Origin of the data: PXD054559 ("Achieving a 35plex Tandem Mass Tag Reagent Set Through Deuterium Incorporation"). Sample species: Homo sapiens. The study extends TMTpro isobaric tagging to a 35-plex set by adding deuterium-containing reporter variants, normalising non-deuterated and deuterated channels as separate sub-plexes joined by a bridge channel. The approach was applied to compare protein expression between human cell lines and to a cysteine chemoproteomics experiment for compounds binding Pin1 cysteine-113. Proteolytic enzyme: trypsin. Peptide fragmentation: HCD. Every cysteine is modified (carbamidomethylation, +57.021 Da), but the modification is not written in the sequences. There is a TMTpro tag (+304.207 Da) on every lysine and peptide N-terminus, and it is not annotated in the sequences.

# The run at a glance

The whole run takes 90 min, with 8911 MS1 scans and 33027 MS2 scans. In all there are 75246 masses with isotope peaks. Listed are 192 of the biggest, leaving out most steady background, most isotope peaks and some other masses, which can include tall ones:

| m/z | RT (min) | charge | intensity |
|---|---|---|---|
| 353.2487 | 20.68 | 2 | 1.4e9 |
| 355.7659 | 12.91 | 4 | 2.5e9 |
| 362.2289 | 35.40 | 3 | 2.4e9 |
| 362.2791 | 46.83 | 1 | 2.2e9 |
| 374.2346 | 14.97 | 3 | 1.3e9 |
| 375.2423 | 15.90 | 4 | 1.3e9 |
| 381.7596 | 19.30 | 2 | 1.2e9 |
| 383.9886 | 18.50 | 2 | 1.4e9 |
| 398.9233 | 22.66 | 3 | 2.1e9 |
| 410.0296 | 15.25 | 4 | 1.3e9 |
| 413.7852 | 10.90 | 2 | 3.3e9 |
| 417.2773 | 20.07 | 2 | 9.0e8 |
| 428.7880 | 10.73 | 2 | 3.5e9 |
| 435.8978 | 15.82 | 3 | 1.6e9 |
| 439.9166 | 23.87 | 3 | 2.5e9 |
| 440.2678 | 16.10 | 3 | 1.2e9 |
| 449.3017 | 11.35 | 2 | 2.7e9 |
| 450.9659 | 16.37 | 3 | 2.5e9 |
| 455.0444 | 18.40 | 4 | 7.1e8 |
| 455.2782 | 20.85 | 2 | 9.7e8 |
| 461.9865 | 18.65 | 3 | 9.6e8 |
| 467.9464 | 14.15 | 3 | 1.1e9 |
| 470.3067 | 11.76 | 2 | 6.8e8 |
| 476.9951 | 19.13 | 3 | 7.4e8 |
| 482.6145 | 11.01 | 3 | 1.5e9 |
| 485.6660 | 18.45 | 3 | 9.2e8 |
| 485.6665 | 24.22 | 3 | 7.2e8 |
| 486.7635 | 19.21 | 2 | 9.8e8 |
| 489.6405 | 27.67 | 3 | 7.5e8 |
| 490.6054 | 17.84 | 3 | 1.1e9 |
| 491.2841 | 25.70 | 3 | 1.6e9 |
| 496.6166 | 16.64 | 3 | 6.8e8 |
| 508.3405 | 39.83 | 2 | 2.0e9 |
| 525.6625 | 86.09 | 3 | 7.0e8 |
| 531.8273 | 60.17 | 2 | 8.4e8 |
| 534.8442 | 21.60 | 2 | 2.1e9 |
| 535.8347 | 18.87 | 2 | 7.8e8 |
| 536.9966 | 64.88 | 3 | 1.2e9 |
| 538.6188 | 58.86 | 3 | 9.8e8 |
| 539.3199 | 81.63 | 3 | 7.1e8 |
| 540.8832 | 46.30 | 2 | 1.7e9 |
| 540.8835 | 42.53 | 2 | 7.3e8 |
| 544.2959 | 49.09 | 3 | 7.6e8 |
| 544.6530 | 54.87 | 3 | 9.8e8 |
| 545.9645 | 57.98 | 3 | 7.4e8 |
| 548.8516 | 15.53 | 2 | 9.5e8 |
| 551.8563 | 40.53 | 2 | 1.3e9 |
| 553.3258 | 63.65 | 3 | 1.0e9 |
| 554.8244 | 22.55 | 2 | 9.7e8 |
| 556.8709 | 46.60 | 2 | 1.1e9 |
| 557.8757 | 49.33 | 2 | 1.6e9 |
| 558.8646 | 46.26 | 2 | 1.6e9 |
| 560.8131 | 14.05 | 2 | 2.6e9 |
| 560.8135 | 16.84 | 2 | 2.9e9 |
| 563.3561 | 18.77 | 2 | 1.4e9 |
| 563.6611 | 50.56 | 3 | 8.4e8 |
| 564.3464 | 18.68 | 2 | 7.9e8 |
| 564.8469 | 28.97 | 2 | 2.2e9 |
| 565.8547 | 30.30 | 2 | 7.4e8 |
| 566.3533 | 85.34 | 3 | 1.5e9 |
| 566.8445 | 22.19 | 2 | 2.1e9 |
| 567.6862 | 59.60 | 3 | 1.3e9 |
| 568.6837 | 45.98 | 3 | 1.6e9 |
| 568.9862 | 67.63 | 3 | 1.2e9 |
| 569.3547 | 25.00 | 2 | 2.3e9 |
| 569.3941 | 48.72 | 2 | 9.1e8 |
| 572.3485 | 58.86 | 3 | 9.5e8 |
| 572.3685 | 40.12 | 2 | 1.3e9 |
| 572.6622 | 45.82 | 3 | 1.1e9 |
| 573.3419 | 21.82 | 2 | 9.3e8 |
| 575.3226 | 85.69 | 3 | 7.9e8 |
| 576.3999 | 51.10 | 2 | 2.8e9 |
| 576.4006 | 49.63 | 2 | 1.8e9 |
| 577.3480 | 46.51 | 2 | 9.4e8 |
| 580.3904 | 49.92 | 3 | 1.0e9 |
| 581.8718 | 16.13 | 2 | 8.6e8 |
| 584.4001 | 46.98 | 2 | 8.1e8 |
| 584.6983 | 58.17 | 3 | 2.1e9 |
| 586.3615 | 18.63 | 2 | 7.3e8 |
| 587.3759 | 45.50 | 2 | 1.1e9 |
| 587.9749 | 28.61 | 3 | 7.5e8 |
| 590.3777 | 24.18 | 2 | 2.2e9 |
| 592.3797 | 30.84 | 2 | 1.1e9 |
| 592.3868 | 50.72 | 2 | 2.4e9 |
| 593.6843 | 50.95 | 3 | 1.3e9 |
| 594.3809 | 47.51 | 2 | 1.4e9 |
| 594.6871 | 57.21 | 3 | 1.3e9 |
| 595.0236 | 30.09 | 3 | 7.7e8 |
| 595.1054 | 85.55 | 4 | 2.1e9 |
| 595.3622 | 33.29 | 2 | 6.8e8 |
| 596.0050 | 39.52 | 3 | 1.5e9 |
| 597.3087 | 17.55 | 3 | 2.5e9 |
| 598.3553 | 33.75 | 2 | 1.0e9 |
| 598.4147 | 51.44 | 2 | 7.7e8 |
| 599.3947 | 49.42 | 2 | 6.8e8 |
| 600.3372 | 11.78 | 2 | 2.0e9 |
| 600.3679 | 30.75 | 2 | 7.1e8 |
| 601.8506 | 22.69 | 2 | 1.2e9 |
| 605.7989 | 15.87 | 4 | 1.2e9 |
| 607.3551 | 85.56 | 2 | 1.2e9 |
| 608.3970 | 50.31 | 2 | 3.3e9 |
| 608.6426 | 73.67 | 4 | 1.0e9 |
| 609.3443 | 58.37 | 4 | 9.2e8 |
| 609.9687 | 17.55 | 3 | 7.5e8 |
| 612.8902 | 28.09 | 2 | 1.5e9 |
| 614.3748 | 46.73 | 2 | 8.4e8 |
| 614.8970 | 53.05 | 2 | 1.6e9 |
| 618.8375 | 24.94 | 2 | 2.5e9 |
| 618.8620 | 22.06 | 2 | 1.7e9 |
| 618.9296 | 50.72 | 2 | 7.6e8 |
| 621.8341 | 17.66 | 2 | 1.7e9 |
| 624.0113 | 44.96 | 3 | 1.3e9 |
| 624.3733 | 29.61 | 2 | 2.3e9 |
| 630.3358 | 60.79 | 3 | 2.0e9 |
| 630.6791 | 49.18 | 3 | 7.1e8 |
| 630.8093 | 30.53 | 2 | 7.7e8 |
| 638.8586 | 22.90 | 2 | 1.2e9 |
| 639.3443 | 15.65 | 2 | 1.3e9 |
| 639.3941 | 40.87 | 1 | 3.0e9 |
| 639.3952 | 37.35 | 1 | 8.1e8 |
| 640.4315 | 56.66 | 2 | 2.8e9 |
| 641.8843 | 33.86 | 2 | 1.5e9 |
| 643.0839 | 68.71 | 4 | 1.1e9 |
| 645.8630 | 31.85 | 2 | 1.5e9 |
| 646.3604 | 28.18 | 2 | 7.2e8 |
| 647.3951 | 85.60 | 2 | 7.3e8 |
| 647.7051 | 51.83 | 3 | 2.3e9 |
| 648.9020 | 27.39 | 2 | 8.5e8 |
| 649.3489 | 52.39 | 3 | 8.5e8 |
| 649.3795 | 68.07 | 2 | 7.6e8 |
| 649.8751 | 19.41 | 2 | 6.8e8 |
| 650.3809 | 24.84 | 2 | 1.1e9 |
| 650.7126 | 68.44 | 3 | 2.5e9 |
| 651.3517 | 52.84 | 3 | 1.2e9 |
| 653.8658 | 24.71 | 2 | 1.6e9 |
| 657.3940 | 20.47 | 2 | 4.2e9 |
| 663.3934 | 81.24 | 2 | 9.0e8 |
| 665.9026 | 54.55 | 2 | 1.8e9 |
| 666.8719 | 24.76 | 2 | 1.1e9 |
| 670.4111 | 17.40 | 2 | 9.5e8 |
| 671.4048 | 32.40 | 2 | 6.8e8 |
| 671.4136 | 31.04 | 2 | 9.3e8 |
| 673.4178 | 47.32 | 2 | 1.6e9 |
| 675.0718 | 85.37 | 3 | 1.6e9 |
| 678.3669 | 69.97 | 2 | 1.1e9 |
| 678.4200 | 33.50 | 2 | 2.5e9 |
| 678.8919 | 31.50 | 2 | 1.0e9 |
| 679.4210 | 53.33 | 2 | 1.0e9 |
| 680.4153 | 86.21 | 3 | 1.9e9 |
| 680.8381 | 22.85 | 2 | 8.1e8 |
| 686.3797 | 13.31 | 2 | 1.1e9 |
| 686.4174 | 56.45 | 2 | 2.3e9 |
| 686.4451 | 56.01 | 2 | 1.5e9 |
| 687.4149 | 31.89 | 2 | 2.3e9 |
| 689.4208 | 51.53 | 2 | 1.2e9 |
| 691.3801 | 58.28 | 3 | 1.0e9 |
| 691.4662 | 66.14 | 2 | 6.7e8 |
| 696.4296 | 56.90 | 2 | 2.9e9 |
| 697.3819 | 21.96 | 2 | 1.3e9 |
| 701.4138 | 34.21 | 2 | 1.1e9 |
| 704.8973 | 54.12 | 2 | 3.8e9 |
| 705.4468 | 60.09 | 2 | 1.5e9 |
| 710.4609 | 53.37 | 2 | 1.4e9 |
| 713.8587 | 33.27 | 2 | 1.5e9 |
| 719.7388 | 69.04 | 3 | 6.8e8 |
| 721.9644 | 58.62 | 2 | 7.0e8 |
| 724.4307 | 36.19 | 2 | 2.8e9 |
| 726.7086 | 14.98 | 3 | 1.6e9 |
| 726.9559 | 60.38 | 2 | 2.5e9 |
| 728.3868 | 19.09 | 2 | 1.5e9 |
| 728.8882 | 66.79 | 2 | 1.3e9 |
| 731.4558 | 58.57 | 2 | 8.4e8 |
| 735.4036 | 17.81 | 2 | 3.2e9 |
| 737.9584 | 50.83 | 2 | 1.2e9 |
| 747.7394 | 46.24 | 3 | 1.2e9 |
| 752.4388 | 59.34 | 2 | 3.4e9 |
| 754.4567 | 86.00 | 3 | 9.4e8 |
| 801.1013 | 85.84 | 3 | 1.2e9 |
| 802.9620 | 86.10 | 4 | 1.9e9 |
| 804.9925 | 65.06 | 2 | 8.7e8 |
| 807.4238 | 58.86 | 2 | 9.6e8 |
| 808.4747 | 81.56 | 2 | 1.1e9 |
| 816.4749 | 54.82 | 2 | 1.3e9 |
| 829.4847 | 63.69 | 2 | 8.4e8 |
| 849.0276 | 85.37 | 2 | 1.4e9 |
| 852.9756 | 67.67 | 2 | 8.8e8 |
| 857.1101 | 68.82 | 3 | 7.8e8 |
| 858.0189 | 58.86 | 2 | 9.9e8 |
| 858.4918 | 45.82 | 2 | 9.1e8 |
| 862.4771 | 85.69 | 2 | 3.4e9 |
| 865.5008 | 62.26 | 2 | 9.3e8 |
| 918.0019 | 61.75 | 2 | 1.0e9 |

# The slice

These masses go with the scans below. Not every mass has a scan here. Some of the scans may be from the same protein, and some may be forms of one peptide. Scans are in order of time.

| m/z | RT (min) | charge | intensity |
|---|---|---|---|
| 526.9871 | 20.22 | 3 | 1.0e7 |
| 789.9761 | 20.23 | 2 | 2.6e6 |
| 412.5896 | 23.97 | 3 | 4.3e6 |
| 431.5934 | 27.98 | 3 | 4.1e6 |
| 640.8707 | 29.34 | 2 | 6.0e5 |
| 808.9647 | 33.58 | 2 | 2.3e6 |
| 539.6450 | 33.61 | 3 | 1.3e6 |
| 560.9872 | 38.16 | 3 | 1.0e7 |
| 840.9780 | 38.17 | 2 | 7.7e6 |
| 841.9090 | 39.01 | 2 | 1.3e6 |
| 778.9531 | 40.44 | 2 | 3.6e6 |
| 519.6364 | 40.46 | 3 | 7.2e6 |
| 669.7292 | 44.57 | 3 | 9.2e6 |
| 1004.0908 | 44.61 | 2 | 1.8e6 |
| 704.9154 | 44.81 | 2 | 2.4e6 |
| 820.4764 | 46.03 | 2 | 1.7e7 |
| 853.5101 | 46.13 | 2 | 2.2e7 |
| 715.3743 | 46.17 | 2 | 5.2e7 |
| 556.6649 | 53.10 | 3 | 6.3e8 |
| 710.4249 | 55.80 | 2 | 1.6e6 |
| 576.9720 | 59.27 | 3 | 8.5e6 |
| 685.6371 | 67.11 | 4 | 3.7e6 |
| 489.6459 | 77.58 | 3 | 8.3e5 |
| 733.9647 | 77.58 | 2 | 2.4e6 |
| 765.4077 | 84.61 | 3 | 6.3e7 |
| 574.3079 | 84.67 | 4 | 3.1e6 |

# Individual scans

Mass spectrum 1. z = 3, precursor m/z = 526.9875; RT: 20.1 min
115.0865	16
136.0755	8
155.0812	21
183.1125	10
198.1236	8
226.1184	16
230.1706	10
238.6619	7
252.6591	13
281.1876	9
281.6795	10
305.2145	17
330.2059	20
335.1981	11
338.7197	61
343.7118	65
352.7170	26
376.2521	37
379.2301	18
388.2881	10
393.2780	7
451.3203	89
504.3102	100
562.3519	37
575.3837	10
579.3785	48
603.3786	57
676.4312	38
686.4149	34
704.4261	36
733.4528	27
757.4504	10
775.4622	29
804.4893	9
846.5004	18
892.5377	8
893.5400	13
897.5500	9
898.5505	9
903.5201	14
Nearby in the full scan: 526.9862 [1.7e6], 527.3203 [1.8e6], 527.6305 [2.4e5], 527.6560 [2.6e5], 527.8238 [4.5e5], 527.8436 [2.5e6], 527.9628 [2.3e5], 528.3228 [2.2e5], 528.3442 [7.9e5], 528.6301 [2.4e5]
Possible sequences:
1) AQVTAAGPQK, 99%
Source protein: YEATS domain-containing protein 2 (YEATS2, Q9ULM3)
What each peak is: int. GP = 155.0812, int. PQ-28 = 198.1236, int. PQ = 226.1184, y2-17^2 = 281.6795, intact tag = 305.2145, y3-17^2 = 330.2059, y3^2 = 338.7197, b1 = 376.2521, y1 = 451.3203, b2 = 504.3102, y2-17 = 562.3519, a3 = 575.3837, y2 = 579.3785, b3 = 603.3786, y3 = 676.4312, b4-18 = 686.4149, b4 = 704.4261, y4 = 733.4528, b5-18 = 757.4504, b5 = 775.4622, y5 = 804.4893, b6 = 846.5004, b7 = 903.5201

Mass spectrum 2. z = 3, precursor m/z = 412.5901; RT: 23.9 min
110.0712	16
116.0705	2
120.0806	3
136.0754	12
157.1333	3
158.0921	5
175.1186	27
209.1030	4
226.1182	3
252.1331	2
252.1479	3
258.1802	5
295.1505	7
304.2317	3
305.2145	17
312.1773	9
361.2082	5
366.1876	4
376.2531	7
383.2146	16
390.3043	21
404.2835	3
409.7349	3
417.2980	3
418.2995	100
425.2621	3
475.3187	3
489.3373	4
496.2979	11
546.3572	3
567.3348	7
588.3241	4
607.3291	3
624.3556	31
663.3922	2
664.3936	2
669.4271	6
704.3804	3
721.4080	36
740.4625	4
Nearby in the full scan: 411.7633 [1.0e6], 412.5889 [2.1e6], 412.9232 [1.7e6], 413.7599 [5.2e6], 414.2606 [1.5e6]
Possible sequences:
1) LPPGALAHR, 99%
Source protein: Ras and Rab interactor 1 (RIN1, Q13671)
What each peak is: Imm-H = 110.0712, y1-17 = 158.0921, y1 = 175.1186, int. AH = 209.1030, int. PGA = 226.1182, int. PPG = 252.1331, y2-17 = 295.1505, intact tag = 305.2145, y2 = 312.1773, y7^2 = 361.2082, y3-17 = 366.1876, y3 = 383.2146, a1 = 390.3043, y8^2 = 409.7349, b1 = 418.2995, y4 = 496.2979, y5 = 567.3348, y6-17 = 607.3291, y6 = 624.3556, b4 = 669.4271, y7-17 = 704.3804, y7 = 721.4080, b5 = 740.4625

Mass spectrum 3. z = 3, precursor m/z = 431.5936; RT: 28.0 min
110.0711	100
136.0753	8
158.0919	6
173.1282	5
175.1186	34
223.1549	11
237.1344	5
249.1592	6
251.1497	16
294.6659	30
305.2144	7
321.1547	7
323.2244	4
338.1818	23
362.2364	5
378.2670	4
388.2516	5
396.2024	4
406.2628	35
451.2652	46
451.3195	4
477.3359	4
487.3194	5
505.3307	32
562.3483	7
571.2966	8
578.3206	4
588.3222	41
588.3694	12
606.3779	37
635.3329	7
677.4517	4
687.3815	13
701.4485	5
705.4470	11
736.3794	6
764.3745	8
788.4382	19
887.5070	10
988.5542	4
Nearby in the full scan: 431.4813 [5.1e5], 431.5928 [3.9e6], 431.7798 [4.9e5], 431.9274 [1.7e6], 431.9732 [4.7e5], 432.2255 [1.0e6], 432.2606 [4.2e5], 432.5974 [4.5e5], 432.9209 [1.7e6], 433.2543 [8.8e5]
Possible sequences:
1) TVTVHLYR, 99%
Source protein: Disabled homolog 2-interacting protein (DAB2IP, Q5VWQ8)
What each peak is: Imm-H = 110.0711, Imm-Y = 136.0753, y1-17 = 158.0919, y1 = 175.1186, int. HL-28 = 223.1549, int. VH = 237.1344, int. HL = 251.1497, y4^2 = 294.6659, intact tag = 305.2144, y2-17 = 321.1547, y2 = 338.1818, a1 = 378.2670, b1 = 406.2628, y3 = 451.2652, a2 = 477.3359, b2-18 = 487.3194, b2 = 505.3307, y4-17 = 571.2966, y4 = 588.3222, b3-18 = 588.3694, b3 = 606.3779, a4 = 677.4517, b4 = 705.4470, y6 = 788.4382, y7 = 887.5070

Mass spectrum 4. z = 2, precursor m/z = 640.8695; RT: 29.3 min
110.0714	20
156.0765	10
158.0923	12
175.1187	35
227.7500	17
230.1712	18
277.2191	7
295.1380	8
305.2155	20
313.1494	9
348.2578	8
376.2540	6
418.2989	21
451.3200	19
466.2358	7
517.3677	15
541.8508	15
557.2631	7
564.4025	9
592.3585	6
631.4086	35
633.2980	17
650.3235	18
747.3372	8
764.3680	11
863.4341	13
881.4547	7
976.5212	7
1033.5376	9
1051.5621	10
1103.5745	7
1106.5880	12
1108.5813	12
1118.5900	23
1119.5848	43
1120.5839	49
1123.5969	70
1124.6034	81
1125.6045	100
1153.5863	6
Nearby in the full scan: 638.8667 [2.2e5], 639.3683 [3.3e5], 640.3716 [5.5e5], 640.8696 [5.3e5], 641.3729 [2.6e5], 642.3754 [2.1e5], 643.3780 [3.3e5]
Possible sequences:
1) LVNPSQYR, 85%
2) something else, 15%
Source protein: GTP-binding protein 2 (GTPBP2, Q9BX10)
What each peak is: y1-17 = 158.0923, y1 = 175.1187, int. PSQ-18 = 295.1380, intact tag = 305.2155, int. PSQ = 313.1494, b1 = 418.2989, y3 = 466.2358, b2 = 517.3677, b3 = 631.4086, y5-17 = 633.2980, y5 = 650.3235, y6-17 = 747.3372, y6 = 764.3680, y7 = 863.4341

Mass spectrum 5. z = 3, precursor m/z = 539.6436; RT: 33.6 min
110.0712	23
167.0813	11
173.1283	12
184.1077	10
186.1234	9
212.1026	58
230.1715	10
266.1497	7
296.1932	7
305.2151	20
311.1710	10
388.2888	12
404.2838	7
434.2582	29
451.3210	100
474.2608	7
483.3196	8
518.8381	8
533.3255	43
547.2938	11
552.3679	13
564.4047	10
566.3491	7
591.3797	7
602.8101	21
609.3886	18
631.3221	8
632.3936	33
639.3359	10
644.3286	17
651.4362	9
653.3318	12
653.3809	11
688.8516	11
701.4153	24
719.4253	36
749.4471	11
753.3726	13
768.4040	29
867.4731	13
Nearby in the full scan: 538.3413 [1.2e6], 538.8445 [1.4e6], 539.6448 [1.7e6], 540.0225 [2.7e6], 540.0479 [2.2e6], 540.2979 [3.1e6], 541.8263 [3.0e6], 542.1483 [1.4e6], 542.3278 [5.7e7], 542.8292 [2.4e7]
Possible sequences:
1) EVVSMGTGTK, 99%
Source protein: tRNA-specific adenosine deaminase 1 (ADAT1, Q9BUB4)
What each peak is: y3-18^2 = 296.1932, intact tag = 305.2151, b1 = 434.2582, y1 = 451.3210, b2 = 533.3255, y2 = 552.3679, y3-18 = 591.3797, y3 = 609.3886, b3 = 632.3936, b4-18 = 701.4153, b4 = 719.4253, y5-18 = 749.4471

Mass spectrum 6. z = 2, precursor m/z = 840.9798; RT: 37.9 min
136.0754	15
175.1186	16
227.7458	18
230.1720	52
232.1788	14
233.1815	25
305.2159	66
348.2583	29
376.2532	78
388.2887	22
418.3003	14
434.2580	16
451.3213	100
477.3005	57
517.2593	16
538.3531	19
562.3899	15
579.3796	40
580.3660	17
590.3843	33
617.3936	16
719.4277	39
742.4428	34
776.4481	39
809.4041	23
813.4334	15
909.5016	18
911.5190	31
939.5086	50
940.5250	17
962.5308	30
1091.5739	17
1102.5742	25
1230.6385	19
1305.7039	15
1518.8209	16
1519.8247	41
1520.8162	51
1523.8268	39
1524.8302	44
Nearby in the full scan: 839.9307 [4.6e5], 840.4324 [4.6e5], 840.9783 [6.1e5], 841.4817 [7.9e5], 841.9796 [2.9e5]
Possible sequences:
1) ATIEGYYQK, 99%
Source protein: Phosphoacetylglucosamine mutase (PGM3, O95394)
What each peak is: Imm-Y = 136.0754, intact tag = 305.2159, a1 = 348.2583, b1 = 376.2532, y1 = 451.3213, b2 = 477.3005, a3 = 562.3899, y2 = 579.3796, b3 = 590.3843, b4 = 719.4277, y3 = 742.4428, b5 = 776.4481, a6 = 911.5190, b6 = 939.5086, y5 = 962.5308, y6 = 1091.5739, b7 = 1102.5742, b8 = 1230.6385, y8 = 1305.7039

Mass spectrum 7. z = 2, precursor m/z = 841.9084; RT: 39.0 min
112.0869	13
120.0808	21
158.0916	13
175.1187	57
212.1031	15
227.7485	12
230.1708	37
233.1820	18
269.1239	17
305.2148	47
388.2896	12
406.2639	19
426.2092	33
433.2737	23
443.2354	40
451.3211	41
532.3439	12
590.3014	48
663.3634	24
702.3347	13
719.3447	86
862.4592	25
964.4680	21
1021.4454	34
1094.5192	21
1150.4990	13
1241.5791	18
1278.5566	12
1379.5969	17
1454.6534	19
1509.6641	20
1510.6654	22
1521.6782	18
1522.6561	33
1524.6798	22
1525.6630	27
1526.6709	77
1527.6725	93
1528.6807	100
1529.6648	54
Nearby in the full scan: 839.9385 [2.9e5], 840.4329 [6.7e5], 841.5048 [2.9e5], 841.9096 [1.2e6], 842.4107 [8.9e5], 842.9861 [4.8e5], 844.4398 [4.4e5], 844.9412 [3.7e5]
Possible sequences:
1) TQEWDEFPNGR, 99%
Source protein: Methylenetetrahydrofolate reductase (NADPH) (MTHFR, P42898)
What each peak is: Imm-R-17 = 112.0869, Imm-F = 120.0808, y1-17 = 158.0916, y1 = 175.1187, int. PNG = 269.1239, intact tag = 305.2148, b1 = 406.2639, y4-17 = 426.2092, y4 = 443.2354, y5 = 590.3014, b3 = 663.3634, y6 = 719.3447, b5 = 964.4680

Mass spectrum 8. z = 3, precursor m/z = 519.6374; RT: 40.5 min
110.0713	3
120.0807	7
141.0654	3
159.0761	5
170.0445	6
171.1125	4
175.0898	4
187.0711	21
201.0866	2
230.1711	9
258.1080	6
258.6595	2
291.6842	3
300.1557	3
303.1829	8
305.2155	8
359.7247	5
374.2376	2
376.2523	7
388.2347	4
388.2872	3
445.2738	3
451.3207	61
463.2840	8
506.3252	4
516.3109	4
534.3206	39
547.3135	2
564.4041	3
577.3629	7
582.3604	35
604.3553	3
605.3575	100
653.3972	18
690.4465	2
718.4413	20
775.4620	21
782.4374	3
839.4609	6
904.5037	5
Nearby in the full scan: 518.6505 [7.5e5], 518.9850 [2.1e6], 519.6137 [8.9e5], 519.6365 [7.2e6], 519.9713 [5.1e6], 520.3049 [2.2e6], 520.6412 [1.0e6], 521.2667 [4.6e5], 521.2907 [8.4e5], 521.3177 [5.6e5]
Possible sequences:
1) ASAALGEAMK, 99%
Source protein: Tetratricopeptide repeat protein 28 (TTC28, Q96AY4)
What each peak is: int. SA-18 = 141.0654, int. SA = 159.0761, int. LG = 171.1125, int. GE = 187.0711, int. EA = 201.0866, int. GEA = 258.1080, y2^2 = 291.6842, int. LGE = 300.1557, intact tag = 305.2155, b1 = 376.2523, b2-18 = 445.2738, y1 = 451.3207, b2 = 463.2840, a3 = 506.3252, b3-18 = 516.3109, b3 = 534.3206, a4 = 577.3629, y2 = 582.3604, b4 = 605.3575, y3 = 653.3972, a5 = 690.4465, b5 = 718.4413, b6 = 775.4620, y4 = 782.4374, y5 = 839.4609, b7 = 904.5037

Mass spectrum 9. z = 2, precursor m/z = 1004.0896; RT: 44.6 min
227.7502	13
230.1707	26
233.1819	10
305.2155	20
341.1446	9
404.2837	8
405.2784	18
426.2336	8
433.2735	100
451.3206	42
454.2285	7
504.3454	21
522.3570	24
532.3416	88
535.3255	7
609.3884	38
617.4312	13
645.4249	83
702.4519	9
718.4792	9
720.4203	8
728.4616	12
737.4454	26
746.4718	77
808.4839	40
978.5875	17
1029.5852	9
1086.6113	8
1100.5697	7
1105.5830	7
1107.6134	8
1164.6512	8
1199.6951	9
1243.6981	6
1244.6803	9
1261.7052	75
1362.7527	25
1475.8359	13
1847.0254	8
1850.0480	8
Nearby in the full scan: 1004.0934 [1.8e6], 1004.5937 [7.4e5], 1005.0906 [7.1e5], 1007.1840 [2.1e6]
Possible sequences:
1) QVITPGEGIAQSAK, 99%
Source protein: YEATS domain-containing protein 2 (YEATS2, Q9ULM3)
What each peak is: intact tag = 305.2155, int. PGEG = 341.1446, a1 = 405.2784, b1 = 433.2735, y1 = 451.3206, int. PGEGI = 454.2285, a2 = 504.3454, y2 = 522.3570, b2 = 532.3416, y3 = 609.3884, a3 = 617.4312, b3 = 645.4249, a4 = 718.4792, y4-17 = 720.4203, b4-18 = 728.4616, y4 = 737.4454, b4 = 746.4718, y5 = 808.4839, y7 = 978.5875, b7 = 1029.5852, b8 = 1086.6113, y9 = 1164.6512, b9 = 1199.6951, y10-18 = 1243.6981, y10-17 = 1244.6803, y10 = 1261.7052, y11 = 1362.7527, y12 = 1475.8359

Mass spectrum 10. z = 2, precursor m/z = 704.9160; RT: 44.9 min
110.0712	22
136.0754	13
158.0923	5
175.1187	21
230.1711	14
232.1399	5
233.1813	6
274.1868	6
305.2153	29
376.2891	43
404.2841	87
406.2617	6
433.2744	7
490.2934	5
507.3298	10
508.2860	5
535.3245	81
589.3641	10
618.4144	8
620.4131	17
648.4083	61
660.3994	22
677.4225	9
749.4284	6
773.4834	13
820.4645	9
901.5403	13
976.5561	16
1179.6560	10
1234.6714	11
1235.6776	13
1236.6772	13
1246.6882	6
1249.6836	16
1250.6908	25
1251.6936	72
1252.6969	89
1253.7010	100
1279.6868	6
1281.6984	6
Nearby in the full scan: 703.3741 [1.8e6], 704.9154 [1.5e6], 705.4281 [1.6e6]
Possible sequences:
1) QGVALQYLGR, 99%
Source protein: Tetratricopeptide repeat protein 28 (TTC28, Q96AY4)
What each peak is: Imm-Y = 136.0754, y1-17 = 158.0923, y1 = 175.1187, y2 = 232.1399, intact tag = 305.2153, b1 = 433.2744, b2 = 490.2934, y4 = 508.2860, b3 = 589.3641, b4 = 660.3994, y6 = 749.4284, b5 = 773.4834, y7 = 820.4645, b6 = 901.5403, y9 = 976.5561

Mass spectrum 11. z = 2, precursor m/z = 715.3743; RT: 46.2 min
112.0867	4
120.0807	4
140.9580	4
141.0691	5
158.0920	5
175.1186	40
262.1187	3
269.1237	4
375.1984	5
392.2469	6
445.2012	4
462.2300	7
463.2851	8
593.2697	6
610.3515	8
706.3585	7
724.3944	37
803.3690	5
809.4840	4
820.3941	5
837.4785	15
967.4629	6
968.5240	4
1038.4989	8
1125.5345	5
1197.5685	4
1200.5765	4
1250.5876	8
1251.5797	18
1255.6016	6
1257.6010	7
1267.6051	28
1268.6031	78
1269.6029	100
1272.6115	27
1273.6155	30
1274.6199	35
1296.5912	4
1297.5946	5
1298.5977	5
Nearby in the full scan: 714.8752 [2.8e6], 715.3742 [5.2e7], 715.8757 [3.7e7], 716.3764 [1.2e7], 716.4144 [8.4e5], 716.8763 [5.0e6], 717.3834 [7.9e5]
Possible sequences:
1) SAFNIMSAER, 99%
Source protein: Oxysterol-binding protein-related protein 3 (OSBPL3, Q9H4L5)
What each peak is: Imm-R-17 = 112.0867, Imm-F = 120.0807, y1-17 = 158.0920, y1 = 175.1186, y3 = 375.1984, b1 = 392.2469, y4-17 = 445.2012, y4 = 462.2300, b2 = 463.2851, y5 = 593.2697, b3 = 610.3515, y6 = 706.3585, b4 = 724.3944, y7-17 = 803.3690, a5 = 809.4840, y7 = 820.3941, b5 = 837.4785, y8 = 967.4629, b6 = 968.5240, y9 = 1038.4989

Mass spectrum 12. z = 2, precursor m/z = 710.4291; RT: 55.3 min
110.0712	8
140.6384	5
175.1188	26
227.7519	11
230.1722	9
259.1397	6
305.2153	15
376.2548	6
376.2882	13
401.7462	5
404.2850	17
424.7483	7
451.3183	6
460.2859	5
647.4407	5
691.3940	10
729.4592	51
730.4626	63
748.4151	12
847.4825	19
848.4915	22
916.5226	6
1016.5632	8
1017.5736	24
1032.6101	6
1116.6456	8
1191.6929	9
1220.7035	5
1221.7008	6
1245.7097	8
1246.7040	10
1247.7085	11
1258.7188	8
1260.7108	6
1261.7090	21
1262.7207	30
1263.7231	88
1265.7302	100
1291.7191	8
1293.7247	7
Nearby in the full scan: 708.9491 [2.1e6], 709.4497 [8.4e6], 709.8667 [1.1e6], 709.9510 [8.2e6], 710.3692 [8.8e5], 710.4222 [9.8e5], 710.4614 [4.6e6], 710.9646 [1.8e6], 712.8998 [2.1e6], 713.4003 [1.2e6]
Possible sequences:
1) VTADGVIALTR, 99%
Source protein: Tetratricopeptide repeat protein 28 (TTC28, Q96AY4)
What each peak is: y1 = 175.1188, y2-17 = 259.1397, intact tag = 305.2153, a1 = 376.2882, b1 = 404.2850, y4 = 460.2859, b4 = 691.3940, y7 = 729.4592, b5 = 748.4151, b6 = 847.4825, y10 = 1016.5632

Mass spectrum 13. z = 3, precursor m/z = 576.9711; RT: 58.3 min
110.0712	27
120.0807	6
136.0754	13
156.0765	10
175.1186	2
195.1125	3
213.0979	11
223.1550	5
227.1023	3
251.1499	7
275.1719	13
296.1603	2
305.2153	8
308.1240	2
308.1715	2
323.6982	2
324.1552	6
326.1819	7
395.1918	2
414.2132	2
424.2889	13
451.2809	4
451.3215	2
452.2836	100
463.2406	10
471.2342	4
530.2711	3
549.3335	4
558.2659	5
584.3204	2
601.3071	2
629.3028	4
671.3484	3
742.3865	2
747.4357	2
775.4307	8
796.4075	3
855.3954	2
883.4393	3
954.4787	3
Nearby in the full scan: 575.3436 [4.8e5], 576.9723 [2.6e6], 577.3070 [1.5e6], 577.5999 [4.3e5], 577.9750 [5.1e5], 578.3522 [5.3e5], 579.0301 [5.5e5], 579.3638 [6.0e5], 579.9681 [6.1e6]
Possible sequences:
1) FPPEASGYLHIGH, 99%
Source protein: Bifunctional glutamate/proline--tRNA ligase (EPRS1, P07814)
What each peak is: Imm-H = 110.0712, Imm-F = 120.0807, Imm-Y = 136.0754, y1 = 156.0765, int. PP = 195.1125, y2 = 213.0979, int. LH-28 = 223.1550, int. PE = 227.1023, int. LH = 251.1499, intact tag = 305.2153, int. SGY = 308.1240, y3-18 = 308.1715, int. PPE = 324.1552, y3 = 326.1819, int. PPEA = 395.1918, int. YLH = 414.2132, a1 = 424.2889, b1 = 452.2836, y4 = 463.2406, int. GYLH = 471.2342, b2 = 549.3335, a4 = 747.4357, b4 = 775.4307, y7 = 796.4075, y8 = 883.4393, y9 = 954.4787

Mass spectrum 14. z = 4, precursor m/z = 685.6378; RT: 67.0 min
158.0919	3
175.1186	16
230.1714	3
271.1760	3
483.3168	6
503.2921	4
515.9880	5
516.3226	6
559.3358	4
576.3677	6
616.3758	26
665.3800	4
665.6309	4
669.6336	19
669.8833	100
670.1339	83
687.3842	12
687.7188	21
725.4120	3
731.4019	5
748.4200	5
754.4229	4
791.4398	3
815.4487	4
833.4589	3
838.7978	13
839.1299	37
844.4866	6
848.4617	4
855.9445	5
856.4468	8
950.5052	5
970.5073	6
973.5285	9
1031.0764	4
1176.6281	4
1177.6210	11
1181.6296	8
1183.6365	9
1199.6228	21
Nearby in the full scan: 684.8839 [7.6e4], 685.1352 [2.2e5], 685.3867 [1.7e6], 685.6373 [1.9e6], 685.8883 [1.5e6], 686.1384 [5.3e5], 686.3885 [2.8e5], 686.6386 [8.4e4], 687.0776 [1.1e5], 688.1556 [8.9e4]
Possible sequences:
1) KLDVSIEM(ox)PEELDISQLR, 90%
Source protein: Ubiquitin carboxyl-terminal hydrolase 5 (USP5, P45974)
What each peak is: y1-17 = 158.0919, y1 = 175.1186, y2-17 = 271.1760, b3^2 = 483.3168, y4 = 503.2921, b5^2 = 576.3677, y5 = 616.3758, parent-64^4 = 669.6336, y6 = 731.4019, y7 = 844.4866, y8 = 973.5285, y10 = 1199.6228

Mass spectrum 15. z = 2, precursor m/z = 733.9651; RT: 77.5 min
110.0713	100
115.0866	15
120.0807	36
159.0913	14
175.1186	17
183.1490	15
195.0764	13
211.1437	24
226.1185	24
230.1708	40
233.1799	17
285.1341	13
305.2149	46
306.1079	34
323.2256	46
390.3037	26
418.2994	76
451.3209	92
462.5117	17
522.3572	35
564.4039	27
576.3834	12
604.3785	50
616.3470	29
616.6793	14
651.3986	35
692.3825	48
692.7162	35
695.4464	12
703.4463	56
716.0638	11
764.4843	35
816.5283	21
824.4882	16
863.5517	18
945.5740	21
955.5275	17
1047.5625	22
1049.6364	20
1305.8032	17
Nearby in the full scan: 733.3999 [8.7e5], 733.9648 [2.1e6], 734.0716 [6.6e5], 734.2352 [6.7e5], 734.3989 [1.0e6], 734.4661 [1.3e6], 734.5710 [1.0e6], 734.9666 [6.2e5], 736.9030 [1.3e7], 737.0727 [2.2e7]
Possible sequences:
1) LWVIEAK, 99%
Source protein: Disabled homolog 2-interacting protein (DAB2IP, Q5VWQ8)
What each peak is: Imm-W = 159.0913, intact tag = 305.2149, a1 = 390.3037, b1 = 418.2994, y1 = 451.3209, y2 = 522.3572, a2 = 576.3834, b2 = 604.3785, y3 = 651.3986, b3 = 703.4463, y4 = 764.4843, b4 = 816.5283, y5 = 863.5517, b5 = 945.5740, y6 = 1049.6364

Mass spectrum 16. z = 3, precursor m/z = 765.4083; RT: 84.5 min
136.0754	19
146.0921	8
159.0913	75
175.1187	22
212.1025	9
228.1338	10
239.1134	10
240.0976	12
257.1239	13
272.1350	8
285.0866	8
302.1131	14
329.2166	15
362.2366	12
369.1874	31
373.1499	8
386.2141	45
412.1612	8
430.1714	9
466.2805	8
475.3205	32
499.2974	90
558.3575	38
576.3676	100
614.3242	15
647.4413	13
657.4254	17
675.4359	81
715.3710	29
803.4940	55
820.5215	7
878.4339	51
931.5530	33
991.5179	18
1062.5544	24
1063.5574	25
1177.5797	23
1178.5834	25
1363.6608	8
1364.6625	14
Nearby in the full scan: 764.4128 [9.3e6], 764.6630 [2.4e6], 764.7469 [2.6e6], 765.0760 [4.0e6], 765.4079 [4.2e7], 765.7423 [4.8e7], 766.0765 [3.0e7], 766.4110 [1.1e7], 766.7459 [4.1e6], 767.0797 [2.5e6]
Possible sequences:
1) GLTVQQWDALYTDLPNR, 99%
Source protein: Phosphoacetylglucosamine mutase (PGM3, O95394)
What each peak is: Imm-Y = 136.0754, Imm-W = 159.0913, y1 = 175.1187, int. PN = 212.1025, int. VQ = 228.1338, int. QQ = 257.1239, y2-17 = 272.1350, int. WD = 302.1131, b1 = 362.2366, y3-17 = 369.1874, int. WDA = 373.1499, y3 = 386.2141, int. QWD = 430.1714, b2 = 475.3205, y4 = 499.2974, b3-18 = 558.3575, b3 = 576.3676, y5 = 614.3242, a4 = 647.4413, b4-18 = 657.4254, b4 = 675.4359, y6 = 715.3710, b5 = 803.4940, y7 = 878.4339, b6 = 931.5530, y8 = 991.5179, y9 = 1062.5544, y9+i = 1063.5574, y10 = 1177.5797, y10+i = 1178.5834, y11 = 1363.6608

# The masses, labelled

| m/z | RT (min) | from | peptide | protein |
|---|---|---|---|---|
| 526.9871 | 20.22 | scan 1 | AQVTAAGPQK | YEATS2 |
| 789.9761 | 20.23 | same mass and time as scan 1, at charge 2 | AQVTAAGPQK | YEATS2 |
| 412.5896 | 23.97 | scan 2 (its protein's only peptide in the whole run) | LPPGALAHR | RIN1 (rests on one peptide) |
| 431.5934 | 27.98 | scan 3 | TVTVHLYR | DAB2IP |
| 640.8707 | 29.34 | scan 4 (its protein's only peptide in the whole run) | LVNPSQYR | GTPBP2 (rests on one peptide) |
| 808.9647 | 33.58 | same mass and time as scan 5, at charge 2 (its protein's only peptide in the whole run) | EVVSMGTGTK | ADAT1 (rests on one peptide) |
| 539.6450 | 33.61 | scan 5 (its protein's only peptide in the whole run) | EVVSMGTGTK | ADAT1 (rests on one peptide) |
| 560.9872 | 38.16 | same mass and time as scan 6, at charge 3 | ATIEGYYQK | PGM3 |
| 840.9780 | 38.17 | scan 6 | ATIEGYYQK | PGM3 |
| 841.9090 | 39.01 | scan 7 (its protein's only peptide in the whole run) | TQEWDEFPNGR | MTHFR (rests on one peptide) |
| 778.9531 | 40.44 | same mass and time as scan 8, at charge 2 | ASAALGEAMK | TTC28 |
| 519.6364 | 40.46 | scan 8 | ASAALGEAMK | TTC28 |
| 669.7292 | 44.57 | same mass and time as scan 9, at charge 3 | QVITPGEGIAQSAK | YEATS2 |
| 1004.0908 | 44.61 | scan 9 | QVITPGEGIAQSAK | YEATS2 |
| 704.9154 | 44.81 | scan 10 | QGVALQYLGR | TTC28 |
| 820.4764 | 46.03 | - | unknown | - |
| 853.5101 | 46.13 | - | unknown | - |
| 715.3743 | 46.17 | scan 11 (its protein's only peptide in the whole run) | SAFNIMSAER | OSBPL3 (rests on one peptide) |
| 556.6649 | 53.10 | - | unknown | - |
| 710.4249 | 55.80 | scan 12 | VTADGVIALTR | TTC28 |
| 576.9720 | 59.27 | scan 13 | FPPEASGYLHIGH | EPRS1 |
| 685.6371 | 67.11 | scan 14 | KLDVSIEM(ox)PEELDISQLR | USP5 |
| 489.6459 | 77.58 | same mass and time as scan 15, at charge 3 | LWVIEAK | DAB2IP |
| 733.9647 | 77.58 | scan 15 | LWVIEAK | DAB2IP |
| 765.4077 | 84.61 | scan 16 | GLTVQQWDALYTDLPNR | PGM3 |
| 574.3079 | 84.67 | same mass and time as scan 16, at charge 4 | GLTVQQWDALYTDLPNR | PGM3 |

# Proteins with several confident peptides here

- Scans 1 and 9: 2 peptides of YEATS domain-containing protein 2 (YEATS2, Q9ULM3). These scans cover residues 631-644 and 720-729 of its 1422 residues.
- Scans 3 and 15: 2 peptides of Disabled homolog 2-interacting protein (DAB2IP, Q5VWQ8). These scans cover residues 217-223 and 270-277 of its 1189 residues.
- Scans 6 and 16: 2 peptides of Phosphoacetylglucosamine mutase (PGM3, O95394). These scans cover residues 178-186 and 434-450 of its 542 residues.
- Scans 8, 10 and 12: 3 peptides of Tetratricopeptide repeat protein 28 (TTC28, Q96AY4). These scans cover residues 132-141, 1633-1643 and 1682-1691 of its 2481 residues.